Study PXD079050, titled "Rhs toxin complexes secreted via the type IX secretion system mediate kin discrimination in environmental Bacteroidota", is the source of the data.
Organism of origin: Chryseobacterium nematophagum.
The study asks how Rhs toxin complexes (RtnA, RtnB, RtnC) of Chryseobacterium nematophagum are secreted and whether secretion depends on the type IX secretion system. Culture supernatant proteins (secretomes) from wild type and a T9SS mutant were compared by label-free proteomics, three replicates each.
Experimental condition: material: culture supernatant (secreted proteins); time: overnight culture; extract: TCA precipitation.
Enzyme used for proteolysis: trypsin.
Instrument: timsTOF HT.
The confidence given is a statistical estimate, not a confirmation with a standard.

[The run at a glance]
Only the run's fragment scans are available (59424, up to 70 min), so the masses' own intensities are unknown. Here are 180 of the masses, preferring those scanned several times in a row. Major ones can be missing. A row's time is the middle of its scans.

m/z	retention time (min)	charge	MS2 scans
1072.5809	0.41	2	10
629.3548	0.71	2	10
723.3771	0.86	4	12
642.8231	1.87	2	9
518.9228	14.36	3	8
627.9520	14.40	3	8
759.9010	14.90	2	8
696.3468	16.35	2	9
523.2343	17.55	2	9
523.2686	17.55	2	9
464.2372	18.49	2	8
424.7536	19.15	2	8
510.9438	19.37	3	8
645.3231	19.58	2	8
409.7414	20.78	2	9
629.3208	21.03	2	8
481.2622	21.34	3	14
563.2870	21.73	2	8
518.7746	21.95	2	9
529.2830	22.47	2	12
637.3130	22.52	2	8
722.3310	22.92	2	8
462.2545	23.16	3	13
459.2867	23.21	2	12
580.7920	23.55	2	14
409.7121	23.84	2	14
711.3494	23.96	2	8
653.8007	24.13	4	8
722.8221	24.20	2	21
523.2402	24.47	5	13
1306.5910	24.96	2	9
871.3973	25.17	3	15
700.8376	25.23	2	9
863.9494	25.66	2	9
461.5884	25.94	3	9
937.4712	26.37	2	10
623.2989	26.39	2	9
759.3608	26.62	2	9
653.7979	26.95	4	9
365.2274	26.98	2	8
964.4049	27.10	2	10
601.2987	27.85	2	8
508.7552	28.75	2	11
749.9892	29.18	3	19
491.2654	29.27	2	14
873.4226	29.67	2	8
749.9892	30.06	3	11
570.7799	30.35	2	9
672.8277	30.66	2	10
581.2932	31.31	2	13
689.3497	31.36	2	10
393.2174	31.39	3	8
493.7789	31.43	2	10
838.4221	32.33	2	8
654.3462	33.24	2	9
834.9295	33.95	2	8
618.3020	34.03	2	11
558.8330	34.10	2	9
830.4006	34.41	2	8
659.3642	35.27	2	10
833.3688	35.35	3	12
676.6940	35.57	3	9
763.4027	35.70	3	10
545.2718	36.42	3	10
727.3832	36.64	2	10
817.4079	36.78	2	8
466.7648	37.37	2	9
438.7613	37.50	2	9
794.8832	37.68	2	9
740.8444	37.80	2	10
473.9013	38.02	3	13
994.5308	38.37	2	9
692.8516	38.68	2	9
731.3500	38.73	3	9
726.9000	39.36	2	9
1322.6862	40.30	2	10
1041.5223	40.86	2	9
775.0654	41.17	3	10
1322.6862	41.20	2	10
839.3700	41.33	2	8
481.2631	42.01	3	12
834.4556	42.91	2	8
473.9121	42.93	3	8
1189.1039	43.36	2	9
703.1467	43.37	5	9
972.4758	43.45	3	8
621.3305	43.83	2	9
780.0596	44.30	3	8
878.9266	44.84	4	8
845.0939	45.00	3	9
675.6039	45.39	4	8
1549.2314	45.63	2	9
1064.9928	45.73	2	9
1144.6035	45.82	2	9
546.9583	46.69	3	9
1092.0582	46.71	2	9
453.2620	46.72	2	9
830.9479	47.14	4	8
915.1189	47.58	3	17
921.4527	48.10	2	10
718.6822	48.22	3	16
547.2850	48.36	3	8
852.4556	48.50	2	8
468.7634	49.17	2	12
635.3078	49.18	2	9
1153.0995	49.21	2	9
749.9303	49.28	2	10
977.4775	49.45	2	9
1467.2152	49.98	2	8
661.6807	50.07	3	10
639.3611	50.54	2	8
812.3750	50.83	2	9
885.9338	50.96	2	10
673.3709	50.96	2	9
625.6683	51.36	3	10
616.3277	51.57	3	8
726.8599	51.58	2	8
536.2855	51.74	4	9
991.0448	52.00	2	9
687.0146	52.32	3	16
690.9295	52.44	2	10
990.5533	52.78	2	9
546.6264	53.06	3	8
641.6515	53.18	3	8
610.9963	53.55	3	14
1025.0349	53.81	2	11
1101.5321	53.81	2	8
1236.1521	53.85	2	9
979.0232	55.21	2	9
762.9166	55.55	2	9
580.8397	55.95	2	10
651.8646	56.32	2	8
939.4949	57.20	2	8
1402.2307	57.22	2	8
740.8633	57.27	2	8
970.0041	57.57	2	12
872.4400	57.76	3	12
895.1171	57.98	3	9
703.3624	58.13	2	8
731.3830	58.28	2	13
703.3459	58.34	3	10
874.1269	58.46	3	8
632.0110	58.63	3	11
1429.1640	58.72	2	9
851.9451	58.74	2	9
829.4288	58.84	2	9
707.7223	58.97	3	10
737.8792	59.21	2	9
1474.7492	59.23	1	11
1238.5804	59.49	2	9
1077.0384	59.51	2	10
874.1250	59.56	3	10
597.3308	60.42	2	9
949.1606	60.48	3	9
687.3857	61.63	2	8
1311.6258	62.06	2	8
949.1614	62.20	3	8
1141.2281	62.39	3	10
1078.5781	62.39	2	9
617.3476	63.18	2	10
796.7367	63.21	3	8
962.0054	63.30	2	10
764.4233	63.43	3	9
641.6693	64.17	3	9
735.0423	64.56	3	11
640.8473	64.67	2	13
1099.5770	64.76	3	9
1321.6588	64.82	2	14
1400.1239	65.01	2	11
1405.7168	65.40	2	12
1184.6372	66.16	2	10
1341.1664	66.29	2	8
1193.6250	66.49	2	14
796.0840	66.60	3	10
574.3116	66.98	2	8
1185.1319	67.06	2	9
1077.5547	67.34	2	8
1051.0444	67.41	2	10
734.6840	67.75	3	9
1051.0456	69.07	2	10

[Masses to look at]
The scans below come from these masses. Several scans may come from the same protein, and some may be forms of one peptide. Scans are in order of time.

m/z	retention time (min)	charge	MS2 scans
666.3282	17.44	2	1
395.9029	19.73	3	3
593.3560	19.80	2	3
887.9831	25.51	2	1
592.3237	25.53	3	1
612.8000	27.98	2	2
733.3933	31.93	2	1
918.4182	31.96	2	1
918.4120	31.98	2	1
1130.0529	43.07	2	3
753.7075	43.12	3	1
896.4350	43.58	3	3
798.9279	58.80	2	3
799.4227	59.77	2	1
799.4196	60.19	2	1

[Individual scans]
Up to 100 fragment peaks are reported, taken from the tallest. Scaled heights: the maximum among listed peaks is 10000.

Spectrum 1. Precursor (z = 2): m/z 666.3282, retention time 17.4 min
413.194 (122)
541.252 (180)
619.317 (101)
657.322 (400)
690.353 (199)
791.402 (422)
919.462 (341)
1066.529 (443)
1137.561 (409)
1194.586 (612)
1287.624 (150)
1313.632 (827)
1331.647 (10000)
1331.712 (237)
Sequence: HGAFQTAQNTTR (confidence 99%)
From: Uncharacterized protein (D1632_01845, A0A3M7LGN3)
What each peak is: 619.317 = y5 | 690.353 = y6 | 791.402 = y7 | 919.462 = y8 | 1066.529 = y9 | 1137.561 = y10 | 1194.586 = y11 | 413.194 = b4 | 541.252 = b5 | 657.322 = precursor-H2O^2+ | 1331.647 = precursor

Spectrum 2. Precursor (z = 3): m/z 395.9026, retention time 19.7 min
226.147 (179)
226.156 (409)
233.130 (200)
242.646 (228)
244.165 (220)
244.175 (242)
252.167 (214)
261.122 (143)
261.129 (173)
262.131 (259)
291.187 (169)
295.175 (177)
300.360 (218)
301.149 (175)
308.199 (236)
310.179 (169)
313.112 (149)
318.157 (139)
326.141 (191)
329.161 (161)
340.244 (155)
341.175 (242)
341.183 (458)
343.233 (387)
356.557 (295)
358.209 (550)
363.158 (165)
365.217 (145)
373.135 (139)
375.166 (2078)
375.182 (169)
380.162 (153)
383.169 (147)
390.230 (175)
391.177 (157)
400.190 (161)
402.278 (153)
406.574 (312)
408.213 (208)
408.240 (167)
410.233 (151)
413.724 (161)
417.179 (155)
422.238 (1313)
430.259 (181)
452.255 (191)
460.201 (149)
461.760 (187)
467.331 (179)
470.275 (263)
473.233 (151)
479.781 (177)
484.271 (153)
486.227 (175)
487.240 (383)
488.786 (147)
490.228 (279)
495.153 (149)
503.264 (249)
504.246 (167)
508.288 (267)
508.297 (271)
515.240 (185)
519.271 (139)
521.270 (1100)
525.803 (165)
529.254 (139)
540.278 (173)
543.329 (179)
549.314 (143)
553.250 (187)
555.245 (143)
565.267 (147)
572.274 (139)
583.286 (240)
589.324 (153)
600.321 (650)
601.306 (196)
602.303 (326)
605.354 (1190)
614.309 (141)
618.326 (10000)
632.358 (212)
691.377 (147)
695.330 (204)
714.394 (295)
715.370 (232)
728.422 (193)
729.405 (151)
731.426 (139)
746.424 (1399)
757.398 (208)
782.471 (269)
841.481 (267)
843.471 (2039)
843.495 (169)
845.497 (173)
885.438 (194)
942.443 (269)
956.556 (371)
Sequence: TKLPKPYNPK (confidence 99%)
From: Thioredoxin family protein (D1632_11995, A0A3M7L6J4)
What each peak is: 244.165 = y2 | 358.209 = y3 | 521.270 = y4 | 618.326 = y5 | 746.424 = y6 | 843.471 = y7 | 422.238 = y7^2+ | 956.556 = y8 | 343.233 = b3 | 226.156 = y2-H2O | 341.183 = y3-NH3 | 503.264 = y4-H2O | 504.246 = y4-NH3 | 301.149 = y5-NH3^2+ | 413.724 = y7-NH3^2+ | 390.230 = precursor-NH3^3+ | 233.130 = PY-CO internal | 261.122 = PY internal | 375.166 = PYN internal | 467.331 = KLPK internal

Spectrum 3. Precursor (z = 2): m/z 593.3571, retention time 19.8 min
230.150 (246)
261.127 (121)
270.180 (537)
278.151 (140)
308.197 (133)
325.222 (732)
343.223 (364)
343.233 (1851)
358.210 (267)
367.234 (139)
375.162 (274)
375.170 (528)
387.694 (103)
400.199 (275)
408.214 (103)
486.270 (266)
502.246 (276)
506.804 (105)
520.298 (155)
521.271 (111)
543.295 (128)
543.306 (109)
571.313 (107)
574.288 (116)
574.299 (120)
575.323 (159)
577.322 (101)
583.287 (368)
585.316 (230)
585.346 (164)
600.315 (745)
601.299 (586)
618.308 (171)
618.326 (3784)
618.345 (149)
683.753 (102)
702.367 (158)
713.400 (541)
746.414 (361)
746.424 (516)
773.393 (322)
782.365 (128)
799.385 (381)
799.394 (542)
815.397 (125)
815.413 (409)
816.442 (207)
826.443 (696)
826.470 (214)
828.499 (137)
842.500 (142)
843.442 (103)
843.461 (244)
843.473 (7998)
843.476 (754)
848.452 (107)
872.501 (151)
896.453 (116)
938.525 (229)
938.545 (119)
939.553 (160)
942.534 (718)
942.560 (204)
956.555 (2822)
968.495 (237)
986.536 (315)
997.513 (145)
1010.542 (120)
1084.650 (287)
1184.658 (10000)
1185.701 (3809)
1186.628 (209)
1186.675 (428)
The same neutral mass as scan 2, at another charge and at about the same time. Shared peaks include that scan's b3, y3, y4, y5, y6, y7 and y8.
Sequence: TKLPKPYNPK (confidence 99%)
From: Thioredoxin family protein (D1632_11995, A0A3M7L6J4)
What each peak is: 358.210 = y3 | 521.271 = y4 | 618.326 = y5 | 746.424 = y6 | 843.473 = y7 | 956.555 = y8 | 1084.650 = y9 | 230.150 = b2 | 343.233 = b3 | 828.499 = b7 | 942.534 = b8 | 520.298 = b9^2+ | 601.299 = y5-NH3 | 826.443 = y7-NH3 | 325.222 = b3-H2O | 1185.701 = precursor | 486.270 = PKPY internal | 600.315 = PKPYN internal

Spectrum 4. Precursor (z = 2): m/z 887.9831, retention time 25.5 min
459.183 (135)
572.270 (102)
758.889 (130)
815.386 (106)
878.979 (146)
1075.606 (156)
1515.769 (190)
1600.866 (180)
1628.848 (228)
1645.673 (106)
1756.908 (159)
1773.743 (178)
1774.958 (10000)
Sequence: TNNEIKDSGDKSLLIK (confidence 90%)
From: Thioredoxin family protein (D1632_11995, A0A3M7L6J4)
What each peak is: 1075.606 = y10 | 459.183 = b4 | 572.270 = b5 | 815.386 = b7 | 1515.769 = b14 | 1628.848 = b15 | 1600.866 = a15 | 878.979 = precursor-H2O^2+ | 1774.958 = precursor

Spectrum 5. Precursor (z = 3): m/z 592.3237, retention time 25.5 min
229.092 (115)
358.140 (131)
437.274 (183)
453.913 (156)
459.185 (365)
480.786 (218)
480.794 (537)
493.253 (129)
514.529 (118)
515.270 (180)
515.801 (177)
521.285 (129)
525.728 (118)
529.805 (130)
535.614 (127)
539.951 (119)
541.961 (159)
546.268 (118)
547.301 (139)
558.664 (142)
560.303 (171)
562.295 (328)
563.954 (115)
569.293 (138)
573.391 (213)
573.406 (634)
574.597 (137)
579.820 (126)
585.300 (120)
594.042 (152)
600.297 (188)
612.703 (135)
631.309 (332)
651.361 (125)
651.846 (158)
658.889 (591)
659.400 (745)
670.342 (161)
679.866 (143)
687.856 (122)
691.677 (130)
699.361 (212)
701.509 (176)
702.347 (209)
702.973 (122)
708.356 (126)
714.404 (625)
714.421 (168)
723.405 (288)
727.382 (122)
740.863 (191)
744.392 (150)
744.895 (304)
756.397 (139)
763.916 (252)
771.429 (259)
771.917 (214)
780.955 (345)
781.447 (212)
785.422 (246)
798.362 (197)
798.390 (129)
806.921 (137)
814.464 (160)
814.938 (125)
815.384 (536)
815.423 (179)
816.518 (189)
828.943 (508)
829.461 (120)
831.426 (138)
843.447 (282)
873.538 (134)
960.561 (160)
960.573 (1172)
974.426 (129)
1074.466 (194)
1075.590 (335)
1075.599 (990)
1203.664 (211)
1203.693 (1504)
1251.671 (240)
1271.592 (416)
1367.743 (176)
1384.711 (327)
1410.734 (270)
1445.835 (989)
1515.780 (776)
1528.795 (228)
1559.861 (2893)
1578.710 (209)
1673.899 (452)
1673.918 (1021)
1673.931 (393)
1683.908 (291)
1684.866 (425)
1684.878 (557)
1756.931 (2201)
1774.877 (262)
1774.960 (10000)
Same neutral mass as scan 4, in a different charge state and at about the same time. Recurring here: that scan's b4, b7, b14 and y10.
Sequence: TNNEIKDSGDKSLLIK (confidence 99%)
From: Thioredoxin family protein (D1632_11995, A0A3M7L6J4)
What each peak is: 573.391 = y5 | 816.518 = y7 | 873.538 = y8 | 437.274 = y8^2+ | 960.573 = y9 | 480.794 = y9^2+ | 1075.599 = y10 | 1203.693 = y11 | 658.889 = y12^2+ | 1445.835 = y13 | 723.405 = y13^2+ | 1559.861 = y14 | 1673.899 = y15 | 459.185 = b4 | 815.384 = b7 | 1074.466 = b10 | 1515.780 = b14 | 814.938 = b15^2+ | 714.404 = y13-H2O^2+ | 771.429 = y14-H2O^2+ | 771.917 = y14-NH3^2+ | 828.943 = y15-NH3^2+ | 798.362 = b7-NH3 | 1271.592 = b12-H2O | 1774.960 = precursor

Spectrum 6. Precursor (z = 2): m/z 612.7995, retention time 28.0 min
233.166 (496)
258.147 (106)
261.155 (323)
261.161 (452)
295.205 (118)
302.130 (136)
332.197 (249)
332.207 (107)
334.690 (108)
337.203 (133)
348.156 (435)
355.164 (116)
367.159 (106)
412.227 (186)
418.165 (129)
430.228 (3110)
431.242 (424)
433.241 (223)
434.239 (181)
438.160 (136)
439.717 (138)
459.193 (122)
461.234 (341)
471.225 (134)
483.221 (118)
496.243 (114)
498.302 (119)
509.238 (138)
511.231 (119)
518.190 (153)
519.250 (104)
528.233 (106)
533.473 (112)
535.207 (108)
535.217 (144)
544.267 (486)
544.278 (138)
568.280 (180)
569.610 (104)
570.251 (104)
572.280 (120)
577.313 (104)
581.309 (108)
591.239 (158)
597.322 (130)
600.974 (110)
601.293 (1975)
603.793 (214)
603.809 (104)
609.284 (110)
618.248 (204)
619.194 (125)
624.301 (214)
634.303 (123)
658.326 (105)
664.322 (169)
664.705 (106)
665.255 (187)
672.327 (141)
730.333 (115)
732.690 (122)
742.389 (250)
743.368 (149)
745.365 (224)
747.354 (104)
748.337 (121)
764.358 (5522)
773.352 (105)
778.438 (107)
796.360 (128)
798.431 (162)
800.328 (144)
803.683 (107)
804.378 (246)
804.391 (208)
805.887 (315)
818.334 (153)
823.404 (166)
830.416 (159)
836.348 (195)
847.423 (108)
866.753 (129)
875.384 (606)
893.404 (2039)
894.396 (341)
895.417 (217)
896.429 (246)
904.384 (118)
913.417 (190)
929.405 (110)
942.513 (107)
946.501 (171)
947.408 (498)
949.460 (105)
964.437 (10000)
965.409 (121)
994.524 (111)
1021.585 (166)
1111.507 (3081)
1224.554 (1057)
Sequence: IFAEYGNPGEK (confidence 99%)
From: Thioredoxin family protein (D1632_11995, A0A3M7L6J4)
What each peak is: 430.228 = y4 | 544.278 = y5 | 601.293 = y6 | 764.358 = y7 | 893.404 = y8 | 964.437 = y9 | 1111.507 = y10 | 261.161 = b2 | 332.197 = b3 | 461.234 = b4 | 624.301 = b5 | 949.460 = b9 | 258.147 = y2-H2O | 412.227 = y4-H2O | 947.408 = y9-NH3 | 875.384 = b8-NH3 | 233.166 = a2 | 603.793 = precursor-H2O^2+ | 348.156 = FAE internal

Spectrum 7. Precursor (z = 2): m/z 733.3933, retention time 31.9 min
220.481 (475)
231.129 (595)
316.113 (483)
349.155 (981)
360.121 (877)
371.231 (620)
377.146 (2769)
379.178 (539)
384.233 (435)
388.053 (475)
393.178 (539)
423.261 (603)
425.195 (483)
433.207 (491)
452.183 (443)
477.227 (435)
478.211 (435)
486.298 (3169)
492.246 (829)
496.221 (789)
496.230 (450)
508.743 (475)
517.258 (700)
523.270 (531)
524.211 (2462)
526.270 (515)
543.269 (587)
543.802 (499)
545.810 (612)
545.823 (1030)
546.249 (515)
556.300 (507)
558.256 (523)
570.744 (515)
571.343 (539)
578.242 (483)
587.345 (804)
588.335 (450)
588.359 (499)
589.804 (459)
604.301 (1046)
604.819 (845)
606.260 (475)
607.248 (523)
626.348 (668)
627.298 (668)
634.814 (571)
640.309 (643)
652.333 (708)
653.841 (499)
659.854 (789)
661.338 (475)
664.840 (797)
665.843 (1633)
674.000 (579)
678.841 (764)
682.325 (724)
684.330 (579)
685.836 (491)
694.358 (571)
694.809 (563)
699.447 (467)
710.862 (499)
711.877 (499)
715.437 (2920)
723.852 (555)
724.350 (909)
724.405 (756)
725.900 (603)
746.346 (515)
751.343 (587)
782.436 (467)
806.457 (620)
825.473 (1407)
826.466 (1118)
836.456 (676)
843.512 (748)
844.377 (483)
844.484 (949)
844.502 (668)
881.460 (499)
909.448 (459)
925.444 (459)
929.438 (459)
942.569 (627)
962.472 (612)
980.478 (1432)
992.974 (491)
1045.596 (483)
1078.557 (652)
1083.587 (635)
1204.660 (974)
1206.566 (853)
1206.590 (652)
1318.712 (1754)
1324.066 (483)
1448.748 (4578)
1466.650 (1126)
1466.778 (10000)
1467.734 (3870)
Sequence: FNDFVQKTPELK (confidence 99%)
From: Thioredoxin family protein (D1632_11995, A0A3M7L6J4)
What each peak is: 486.298 = y4 | 587.345 = y5 | 715.437 = y6 | 942.569 = y8 | 1204.660 = y10 | 1318.712 = y11 | 659.854 = y11^2+ | 377.146 = b3 | 524.211 = b4 | 751.343 = b6 | 980.478 = b8 | 1206.590 = b10 | 371.231 = y3-H2O | 825.473 = y7-H2O | 826.466 = y7-NH3 | 360.121 = b3-NH3 | 606.260 = b5-NH3 | 962.472 = b8-H2O | 349.155 = a3 | 496.221 = a4

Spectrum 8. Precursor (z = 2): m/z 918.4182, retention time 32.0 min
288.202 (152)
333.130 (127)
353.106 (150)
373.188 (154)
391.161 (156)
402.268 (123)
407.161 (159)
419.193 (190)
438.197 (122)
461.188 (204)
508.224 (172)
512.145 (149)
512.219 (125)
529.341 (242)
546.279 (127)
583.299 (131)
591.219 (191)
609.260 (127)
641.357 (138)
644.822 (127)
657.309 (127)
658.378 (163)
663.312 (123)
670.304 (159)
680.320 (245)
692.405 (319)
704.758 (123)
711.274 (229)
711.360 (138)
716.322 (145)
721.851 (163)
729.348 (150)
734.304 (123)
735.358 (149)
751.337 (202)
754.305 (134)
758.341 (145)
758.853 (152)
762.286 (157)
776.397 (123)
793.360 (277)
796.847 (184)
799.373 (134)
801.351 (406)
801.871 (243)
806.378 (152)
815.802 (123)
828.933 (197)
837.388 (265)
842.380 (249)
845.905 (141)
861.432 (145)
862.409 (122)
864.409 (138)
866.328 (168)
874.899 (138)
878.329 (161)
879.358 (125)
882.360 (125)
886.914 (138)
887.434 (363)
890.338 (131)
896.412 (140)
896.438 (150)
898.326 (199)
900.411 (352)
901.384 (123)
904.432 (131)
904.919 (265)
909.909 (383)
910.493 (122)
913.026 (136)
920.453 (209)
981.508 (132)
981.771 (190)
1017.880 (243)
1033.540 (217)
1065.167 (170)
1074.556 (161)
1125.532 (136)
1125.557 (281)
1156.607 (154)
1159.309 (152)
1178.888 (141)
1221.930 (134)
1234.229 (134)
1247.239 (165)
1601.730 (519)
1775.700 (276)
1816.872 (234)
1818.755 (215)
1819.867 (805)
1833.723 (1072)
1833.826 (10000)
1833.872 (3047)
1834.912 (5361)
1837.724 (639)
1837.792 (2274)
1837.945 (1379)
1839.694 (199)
Sequence: YATTNC(+57.02)SGSDSYIQIR (confidence 90%)
From: Uncharacterized protein (D1632_01845, A0A3M7LGN3)
What each peak is: 288.202 = y2 | 529.341 = y4 | 692.405 = y5 | 981.508 = y8 | 1125.557 = y10 | 1601.730 = y14 | 801.351 = y14^2+ | 711.274 = b6 | 419.193 = b4-H2O | 909.909 = precursor-NH3^2+

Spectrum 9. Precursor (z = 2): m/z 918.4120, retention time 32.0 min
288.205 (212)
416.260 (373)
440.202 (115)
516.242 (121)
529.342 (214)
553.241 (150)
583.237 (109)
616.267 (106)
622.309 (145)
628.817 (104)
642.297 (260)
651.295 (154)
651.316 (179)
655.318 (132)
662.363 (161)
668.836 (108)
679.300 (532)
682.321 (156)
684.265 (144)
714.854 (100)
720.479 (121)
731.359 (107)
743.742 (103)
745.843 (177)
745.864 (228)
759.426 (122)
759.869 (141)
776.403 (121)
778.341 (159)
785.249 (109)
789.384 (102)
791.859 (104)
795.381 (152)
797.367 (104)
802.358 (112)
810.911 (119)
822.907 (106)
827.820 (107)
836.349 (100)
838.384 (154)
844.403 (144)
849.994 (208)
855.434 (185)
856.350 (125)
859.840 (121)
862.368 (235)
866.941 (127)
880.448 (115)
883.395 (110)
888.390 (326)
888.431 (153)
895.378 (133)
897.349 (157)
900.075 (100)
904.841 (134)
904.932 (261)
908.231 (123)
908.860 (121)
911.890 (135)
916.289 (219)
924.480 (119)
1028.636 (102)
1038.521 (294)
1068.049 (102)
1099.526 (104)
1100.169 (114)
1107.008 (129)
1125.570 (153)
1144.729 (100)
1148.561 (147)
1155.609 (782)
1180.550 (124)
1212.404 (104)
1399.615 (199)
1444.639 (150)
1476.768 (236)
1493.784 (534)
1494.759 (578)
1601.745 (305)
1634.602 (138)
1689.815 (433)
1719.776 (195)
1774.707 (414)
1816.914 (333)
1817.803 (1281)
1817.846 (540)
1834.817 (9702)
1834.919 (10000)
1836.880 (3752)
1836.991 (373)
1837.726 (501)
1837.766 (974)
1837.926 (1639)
Same precursor as scan 8 and at about the same time. The peaks in common include that scan's y2, y4, y10 and y14.
Sequence: YATTNC(+57.02)SGSDSYIQIR (confidence 90%)
From: Uncharacterized protein (D1632_01845, A0A3M7LGN3)
What each peak is: 288.205 = y2 | 416.260 = y3 | 529.342 = y4 | 1038.521 = y9 | 1125.570 = y10 | 1399.615 = y12 | 1601.745 = y14

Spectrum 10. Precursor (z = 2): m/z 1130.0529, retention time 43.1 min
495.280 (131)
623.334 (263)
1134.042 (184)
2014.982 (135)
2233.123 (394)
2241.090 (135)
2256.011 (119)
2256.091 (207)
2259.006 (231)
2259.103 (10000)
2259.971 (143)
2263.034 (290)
Sequence: MIHIQPSDVLEEGNGYSLEK (confidence 60%)
From: Thioredoxin family protein (D1632_11995, A0A3M7L6J4), if the peptide is right
What each peak is: 2014.982 = y18 | 495.280 = b4 | 623.334 = b5 | 2259.103 = precursor

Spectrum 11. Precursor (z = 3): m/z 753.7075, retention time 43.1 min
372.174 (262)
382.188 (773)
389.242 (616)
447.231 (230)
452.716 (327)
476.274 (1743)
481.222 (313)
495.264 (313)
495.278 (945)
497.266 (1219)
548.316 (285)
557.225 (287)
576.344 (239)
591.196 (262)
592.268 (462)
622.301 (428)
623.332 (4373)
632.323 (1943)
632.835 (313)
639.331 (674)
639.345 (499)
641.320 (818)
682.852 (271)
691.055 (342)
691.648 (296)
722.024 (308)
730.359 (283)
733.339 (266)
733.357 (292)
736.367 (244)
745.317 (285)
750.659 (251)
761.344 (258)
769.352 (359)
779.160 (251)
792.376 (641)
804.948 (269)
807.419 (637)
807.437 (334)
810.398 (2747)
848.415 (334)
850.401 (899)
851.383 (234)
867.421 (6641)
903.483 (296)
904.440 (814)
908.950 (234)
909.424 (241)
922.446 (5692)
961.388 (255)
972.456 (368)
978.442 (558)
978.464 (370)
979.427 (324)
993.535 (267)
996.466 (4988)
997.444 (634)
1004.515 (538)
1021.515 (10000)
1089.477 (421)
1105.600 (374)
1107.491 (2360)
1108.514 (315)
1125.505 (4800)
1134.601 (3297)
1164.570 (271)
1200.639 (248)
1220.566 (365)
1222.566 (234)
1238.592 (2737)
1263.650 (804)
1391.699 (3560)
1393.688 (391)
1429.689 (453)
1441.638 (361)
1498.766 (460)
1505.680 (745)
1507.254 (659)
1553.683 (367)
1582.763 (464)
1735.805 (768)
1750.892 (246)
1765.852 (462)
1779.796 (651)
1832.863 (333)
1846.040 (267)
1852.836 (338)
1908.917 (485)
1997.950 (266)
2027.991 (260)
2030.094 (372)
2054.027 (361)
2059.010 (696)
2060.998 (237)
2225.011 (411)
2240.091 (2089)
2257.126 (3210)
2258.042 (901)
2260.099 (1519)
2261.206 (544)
Sequence: MIHIQPSDVLEEGNGYSLEK (confidence 99%)
From: Thioredoxin family protein (D1632_11995, A0A3M7L6J4)
What each peak is: 389.242 = y3 | 476.274 = y4 | 639.331 = y5 | 810.398 = y7 | 867.421 = y8 | 996.466 = y9 | 1125.505 = y10 | 1238.592 = y11 | 382.188 = b3 | 495.278 = b4 | 623.332 = b5 | 807.419 = b7 | 922.446 = b8 | 1021.515 = b9 | 1134.601 = b10 | 1263.650 = b11 | 632.323 = b11^2+ | 622.301 = y5-NH3 | 850.401 = y8-NH3 | 978.442 = y9-H2O | 979.427 = y9-NH3 | 1107.491 = y10-H2O | 1220.566 = y11-H2O | 1997.950 = y18-NH3 | 904.440 = b8-H2O | 452.716 = b8-H2O^2+ | 1852.836 = b17-H2O | 372.174 = LEE internal

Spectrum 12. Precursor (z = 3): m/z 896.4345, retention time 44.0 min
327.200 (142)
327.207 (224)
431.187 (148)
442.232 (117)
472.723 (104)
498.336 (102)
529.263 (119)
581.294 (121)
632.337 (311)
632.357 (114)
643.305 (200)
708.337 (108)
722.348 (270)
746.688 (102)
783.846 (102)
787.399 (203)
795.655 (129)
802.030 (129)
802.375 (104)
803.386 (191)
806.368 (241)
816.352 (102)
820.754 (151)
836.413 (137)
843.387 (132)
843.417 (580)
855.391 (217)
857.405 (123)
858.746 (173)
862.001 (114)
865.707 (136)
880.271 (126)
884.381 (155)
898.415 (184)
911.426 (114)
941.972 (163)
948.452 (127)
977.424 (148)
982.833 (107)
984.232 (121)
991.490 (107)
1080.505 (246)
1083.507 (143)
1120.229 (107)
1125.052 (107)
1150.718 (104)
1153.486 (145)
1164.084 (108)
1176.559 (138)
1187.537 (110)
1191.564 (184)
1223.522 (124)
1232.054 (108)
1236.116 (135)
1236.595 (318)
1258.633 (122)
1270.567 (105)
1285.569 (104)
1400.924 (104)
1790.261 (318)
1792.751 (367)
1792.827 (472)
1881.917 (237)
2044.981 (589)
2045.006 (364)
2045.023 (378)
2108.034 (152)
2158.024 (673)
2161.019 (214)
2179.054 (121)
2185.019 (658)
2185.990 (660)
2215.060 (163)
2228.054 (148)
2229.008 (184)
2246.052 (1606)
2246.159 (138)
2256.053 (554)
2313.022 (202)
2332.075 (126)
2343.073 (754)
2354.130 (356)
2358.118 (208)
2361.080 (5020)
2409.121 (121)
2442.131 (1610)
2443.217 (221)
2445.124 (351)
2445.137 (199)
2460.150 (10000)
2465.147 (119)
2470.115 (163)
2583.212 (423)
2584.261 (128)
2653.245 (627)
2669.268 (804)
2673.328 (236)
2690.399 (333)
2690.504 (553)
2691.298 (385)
Sequence: NIVDSNYLYYHLNFSPDNKNEK (confidence 90%)
From: Thioredoxin family protein (D1632_11995, A0A3M7L6J4)
What each peak is: 632.337 = y5 | 803.386 = y13^2+ | 1881.917 = y15 | 2044.981 = y16 | 2246.052 = y18 | 2361.080 = y19 | 2460.150 = y20 | 327.200 = b3 | 442.232 = b4 | 529.263 = b5 | 643.305 = b6 | 806.368 = b7 | 2228.054 = y18-H2O | 2343.073 = y19-H2O | 2442.131 = y20-H2O

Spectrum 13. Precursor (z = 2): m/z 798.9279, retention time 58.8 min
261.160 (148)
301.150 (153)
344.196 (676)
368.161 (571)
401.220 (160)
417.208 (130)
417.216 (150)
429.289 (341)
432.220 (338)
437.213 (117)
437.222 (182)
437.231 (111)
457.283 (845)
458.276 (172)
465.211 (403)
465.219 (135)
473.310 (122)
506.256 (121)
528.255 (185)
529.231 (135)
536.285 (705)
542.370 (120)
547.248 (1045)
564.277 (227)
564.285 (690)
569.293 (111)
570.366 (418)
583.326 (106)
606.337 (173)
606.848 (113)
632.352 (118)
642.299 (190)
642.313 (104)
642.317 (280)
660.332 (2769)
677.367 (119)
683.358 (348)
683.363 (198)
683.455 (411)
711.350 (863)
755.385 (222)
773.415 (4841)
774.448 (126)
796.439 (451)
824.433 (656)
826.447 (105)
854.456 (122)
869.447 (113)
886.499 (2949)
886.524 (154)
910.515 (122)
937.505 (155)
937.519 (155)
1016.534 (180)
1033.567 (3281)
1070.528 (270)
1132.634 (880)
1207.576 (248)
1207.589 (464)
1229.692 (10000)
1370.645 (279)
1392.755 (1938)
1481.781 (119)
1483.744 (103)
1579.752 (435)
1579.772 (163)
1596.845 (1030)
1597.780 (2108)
Sequence: FGYPVFIILDNNGK (confidence 99%)
From: Thioredoxin family protein (D1632_11995, A0A3M7L6J4)
What each peak is: 432.220 = y4 | 547.248 = y5 | 660.332 = y6 | 773.415 = y7 | 886.499 = y8 | 1033.567 = y9 | 1132.634 = y10 | 1229.692 = y11 | 1392.755 = y12 | 368.161 = b3 | 465.211 = b4 | 564.285 = b5 | 711.350 = b6 | 824.433 = b7 | 937.519 = b8 | 301.150 = y3-NH3 | 529.231 = y5-H2O | 642.317 = y6-H2O | 1016.534 = y9-NH3 | 606.337 = y11-H2O^2+ | 437.222 = a4 | 536.285 = a5 | 683.358 = a6 | 796.439 = a7 | 1596.845 = precursor | 261.160 = FI internal | 344.196 = PVF internal | 417.216 = GYPV internal | 457.283 = PVFI internal | 473.310 = VFII internal | 570.366 = PVFII internal

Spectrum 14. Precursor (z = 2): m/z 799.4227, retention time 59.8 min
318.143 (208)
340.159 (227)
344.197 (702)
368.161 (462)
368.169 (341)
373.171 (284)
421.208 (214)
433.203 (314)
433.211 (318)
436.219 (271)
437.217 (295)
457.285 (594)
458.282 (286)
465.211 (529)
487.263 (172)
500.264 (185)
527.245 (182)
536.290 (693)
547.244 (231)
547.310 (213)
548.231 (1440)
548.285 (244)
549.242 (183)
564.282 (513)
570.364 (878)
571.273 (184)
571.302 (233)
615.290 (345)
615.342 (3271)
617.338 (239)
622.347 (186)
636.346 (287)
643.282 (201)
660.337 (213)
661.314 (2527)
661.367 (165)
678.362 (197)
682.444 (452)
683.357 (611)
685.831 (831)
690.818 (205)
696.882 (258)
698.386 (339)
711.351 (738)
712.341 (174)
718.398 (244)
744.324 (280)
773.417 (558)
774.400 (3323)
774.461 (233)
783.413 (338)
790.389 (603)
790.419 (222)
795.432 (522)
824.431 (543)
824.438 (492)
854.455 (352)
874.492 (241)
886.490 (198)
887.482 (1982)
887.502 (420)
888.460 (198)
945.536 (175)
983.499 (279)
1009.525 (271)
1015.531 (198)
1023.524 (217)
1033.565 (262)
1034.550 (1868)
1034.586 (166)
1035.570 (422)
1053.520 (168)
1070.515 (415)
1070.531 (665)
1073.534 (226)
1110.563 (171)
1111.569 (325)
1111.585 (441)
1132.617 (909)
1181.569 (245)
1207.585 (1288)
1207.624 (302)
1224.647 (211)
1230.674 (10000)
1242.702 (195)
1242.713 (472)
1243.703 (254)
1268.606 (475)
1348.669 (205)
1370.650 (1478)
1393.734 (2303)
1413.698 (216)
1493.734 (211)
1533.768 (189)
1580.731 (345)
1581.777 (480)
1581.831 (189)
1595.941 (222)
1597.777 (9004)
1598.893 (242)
Compared with scan 13, the neutral mass is about 0.99 Da heavier. The peaks in common include that scan's b3, b4, b5, b6 and b7. Shifted by that mass: scan 13's y4 to 433.203, y5 to 548.231, y6 to 661.314, y7 to 774.400, y8 to 887.482.
Sequence: FGYPVFIILDNN(+0.98)GK (confidence 80%); else FGYPVFIILDN(+0.98)NGK (confidence 15%)
These differ only in where the modification sits.
From: Thioredoxin family protein (D1632_11995, A0A3M7L6J4)
What each peak is for the leading candidate: 433.203 = y4 | 548.231 = y5 | 661.314 = y6 | 774.400 = y7 | 887.482 = y8 | 1034.550 = y9 | 1230.674 = y11 | 1393.734 = y12 | 368.161 = b3 | 465.211 = b4 | 564.282 = b5 | 711.351 = b6 | 824.431 = b7 | 437.217 = a4 | 536.290 = a5 | 683.357 = a6 | 318.143 = GYP internal | 344.197 = PVF internal | 570.364 = PVFII internal

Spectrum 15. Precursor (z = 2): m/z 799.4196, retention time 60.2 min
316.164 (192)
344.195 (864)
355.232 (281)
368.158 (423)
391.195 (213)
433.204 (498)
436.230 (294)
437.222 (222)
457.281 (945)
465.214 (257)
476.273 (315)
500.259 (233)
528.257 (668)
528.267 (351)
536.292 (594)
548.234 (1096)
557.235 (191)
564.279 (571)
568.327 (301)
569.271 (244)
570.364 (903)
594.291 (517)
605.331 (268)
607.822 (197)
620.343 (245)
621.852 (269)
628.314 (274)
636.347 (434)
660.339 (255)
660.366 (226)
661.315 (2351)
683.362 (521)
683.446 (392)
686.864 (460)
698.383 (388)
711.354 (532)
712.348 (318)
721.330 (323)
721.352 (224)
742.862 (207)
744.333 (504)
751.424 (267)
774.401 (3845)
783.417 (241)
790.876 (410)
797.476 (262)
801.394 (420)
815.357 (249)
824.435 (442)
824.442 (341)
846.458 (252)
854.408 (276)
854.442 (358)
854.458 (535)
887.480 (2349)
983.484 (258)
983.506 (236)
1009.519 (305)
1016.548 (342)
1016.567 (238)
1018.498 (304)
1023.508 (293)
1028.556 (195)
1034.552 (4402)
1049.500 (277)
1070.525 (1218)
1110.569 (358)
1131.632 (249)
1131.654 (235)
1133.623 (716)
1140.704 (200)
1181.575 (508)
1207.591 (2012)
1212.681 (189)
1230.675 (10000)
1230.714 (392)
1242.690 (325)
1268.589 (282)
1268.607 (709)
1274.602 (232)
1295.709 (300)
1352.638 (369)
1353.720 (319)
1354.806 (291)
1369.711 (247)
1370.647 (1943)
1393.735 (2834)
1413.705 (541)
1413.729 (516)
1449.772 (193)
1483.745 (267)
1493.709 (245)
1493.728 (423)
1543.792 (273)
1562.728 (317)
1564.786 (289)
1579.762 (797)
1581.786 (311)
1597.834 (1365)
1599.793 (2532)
Against scan 13, this peptide measures about 0.98 Da heavier. Shared peaks include that scan's b3, b4, b5, b6 and b7. Shifted by that mass: scan 13's y4 to 433.204, y5 to 548.234, y6 to 661.315, y7 to 774.401, y8 to 887.480.
Sequence: FGYPVFIILDNN(+0.98)GK (confidence 85%); else FGYPVFIILDN(+0.98)NGK (confidence 15%)
These differ only in where the modification sits.
From: Thioredoxin family protein (D1632_11995, A0A3M7L6J4)
What each peak is for the leading candidate: 433.204 = y4 | 548.234 = y5 | 661.315 = y6 | 774.401 = y7 | 887.480 = y8 | 1034.552 = y9 | 1133.623 = y10 | 1230.675 = y11 | 1393.735 = y12 | 368.158 = b3 | 465.214 = b4 | 564.279 = b5 | 711.354 = b6 | 824.435 = b7 | 1016.548 = y9-H2O | 437.222 = a4 | 1597.834 = precursor | 344.195 = PVF internal | 457.281 = PVFI internal | 570.364 = PVFII internal | 683.446 = PVFIIL internal

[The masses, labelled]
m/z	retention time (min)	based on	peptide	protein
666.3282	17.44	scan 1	HGAFQTAQNTTR	Uncharacterized protein (A0A3M7LGN3)
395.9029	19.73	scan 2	TKLPKPYNPK	Thioredoxin family protein (A0A3M7L6J4)
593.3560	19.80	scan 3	TKLPKPYNPK	Thioredoxin family protein (A0A3M7L6J4)
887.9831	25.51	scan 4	TNNEIKDSGDKSLLIK	Thioredoxin family protein (A0A3M7L6J4)
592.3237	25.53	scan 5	TNNEIKDSGDKSLLIK	Thioredoxin family protein (A0A3M7L6J4)
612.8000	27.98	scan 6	IFAEYGNPGEK	Thioredoxin family protein (A0A3M7L6J4)
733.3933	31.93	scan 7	FNDFVQKTPELK	Thioredoxin family protein (A0A3M7L6J4)
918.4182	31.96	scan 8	YATTNC(+57.02)SGSDSYIQIR	Uncharacterized protein (A0A3M7LGN3)
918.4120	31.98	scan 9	YATTNC(+57.02)SGSDSYIQIR	Uncharacterized protein (A0A3M7LGN3)
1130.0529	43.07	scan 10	MIHIQPSDVLEEGNGYSLEK (uncertain)	Thioredoxin family protein (A0A3M7L6J4), if the peptide is right
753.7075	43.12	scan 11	MIHIQPSDVLEEGNGYSLEK	Thioredoxin family protein (A0A3M7L6J4)
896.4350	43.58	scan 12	NIVDSNYLYYHLNFSPDNKNEK	Thioredoxin family protein (A0A3M7L6J4)
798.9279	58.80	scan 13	FGYPVFIILDNNGK	Thioredoxin family protein (A0A3M7L6J4)
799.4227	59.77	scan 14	FGYPVFIILDNN(+0.98)GK (site uncertain)	Thioredoxin family protein (A0A3M7L6J4)
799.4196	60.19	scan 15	FGYPVFIILDNN(+0.98)GK (site uncertain)	Thioredoxin family protein (A0A3M7L6J4)

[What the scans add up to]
- Scans 1, 8 and 9: 2 peptides of Uncharacterized protein (D1632_01845, A0A3M7LGN3). These scans cover residues 179-194 and 206-217 of its 285 residues.
- Scans 2, 3, 4, 5, 6, 7, 11, 12, 13, 14 and 15: 7 peptides of Thioredoxin family protein (D1632_11995, A0A3M7L6J4). These scans cover residues 22-37, 54-63 and 99-177 of its 189 residues. Scan 10 may belong here too.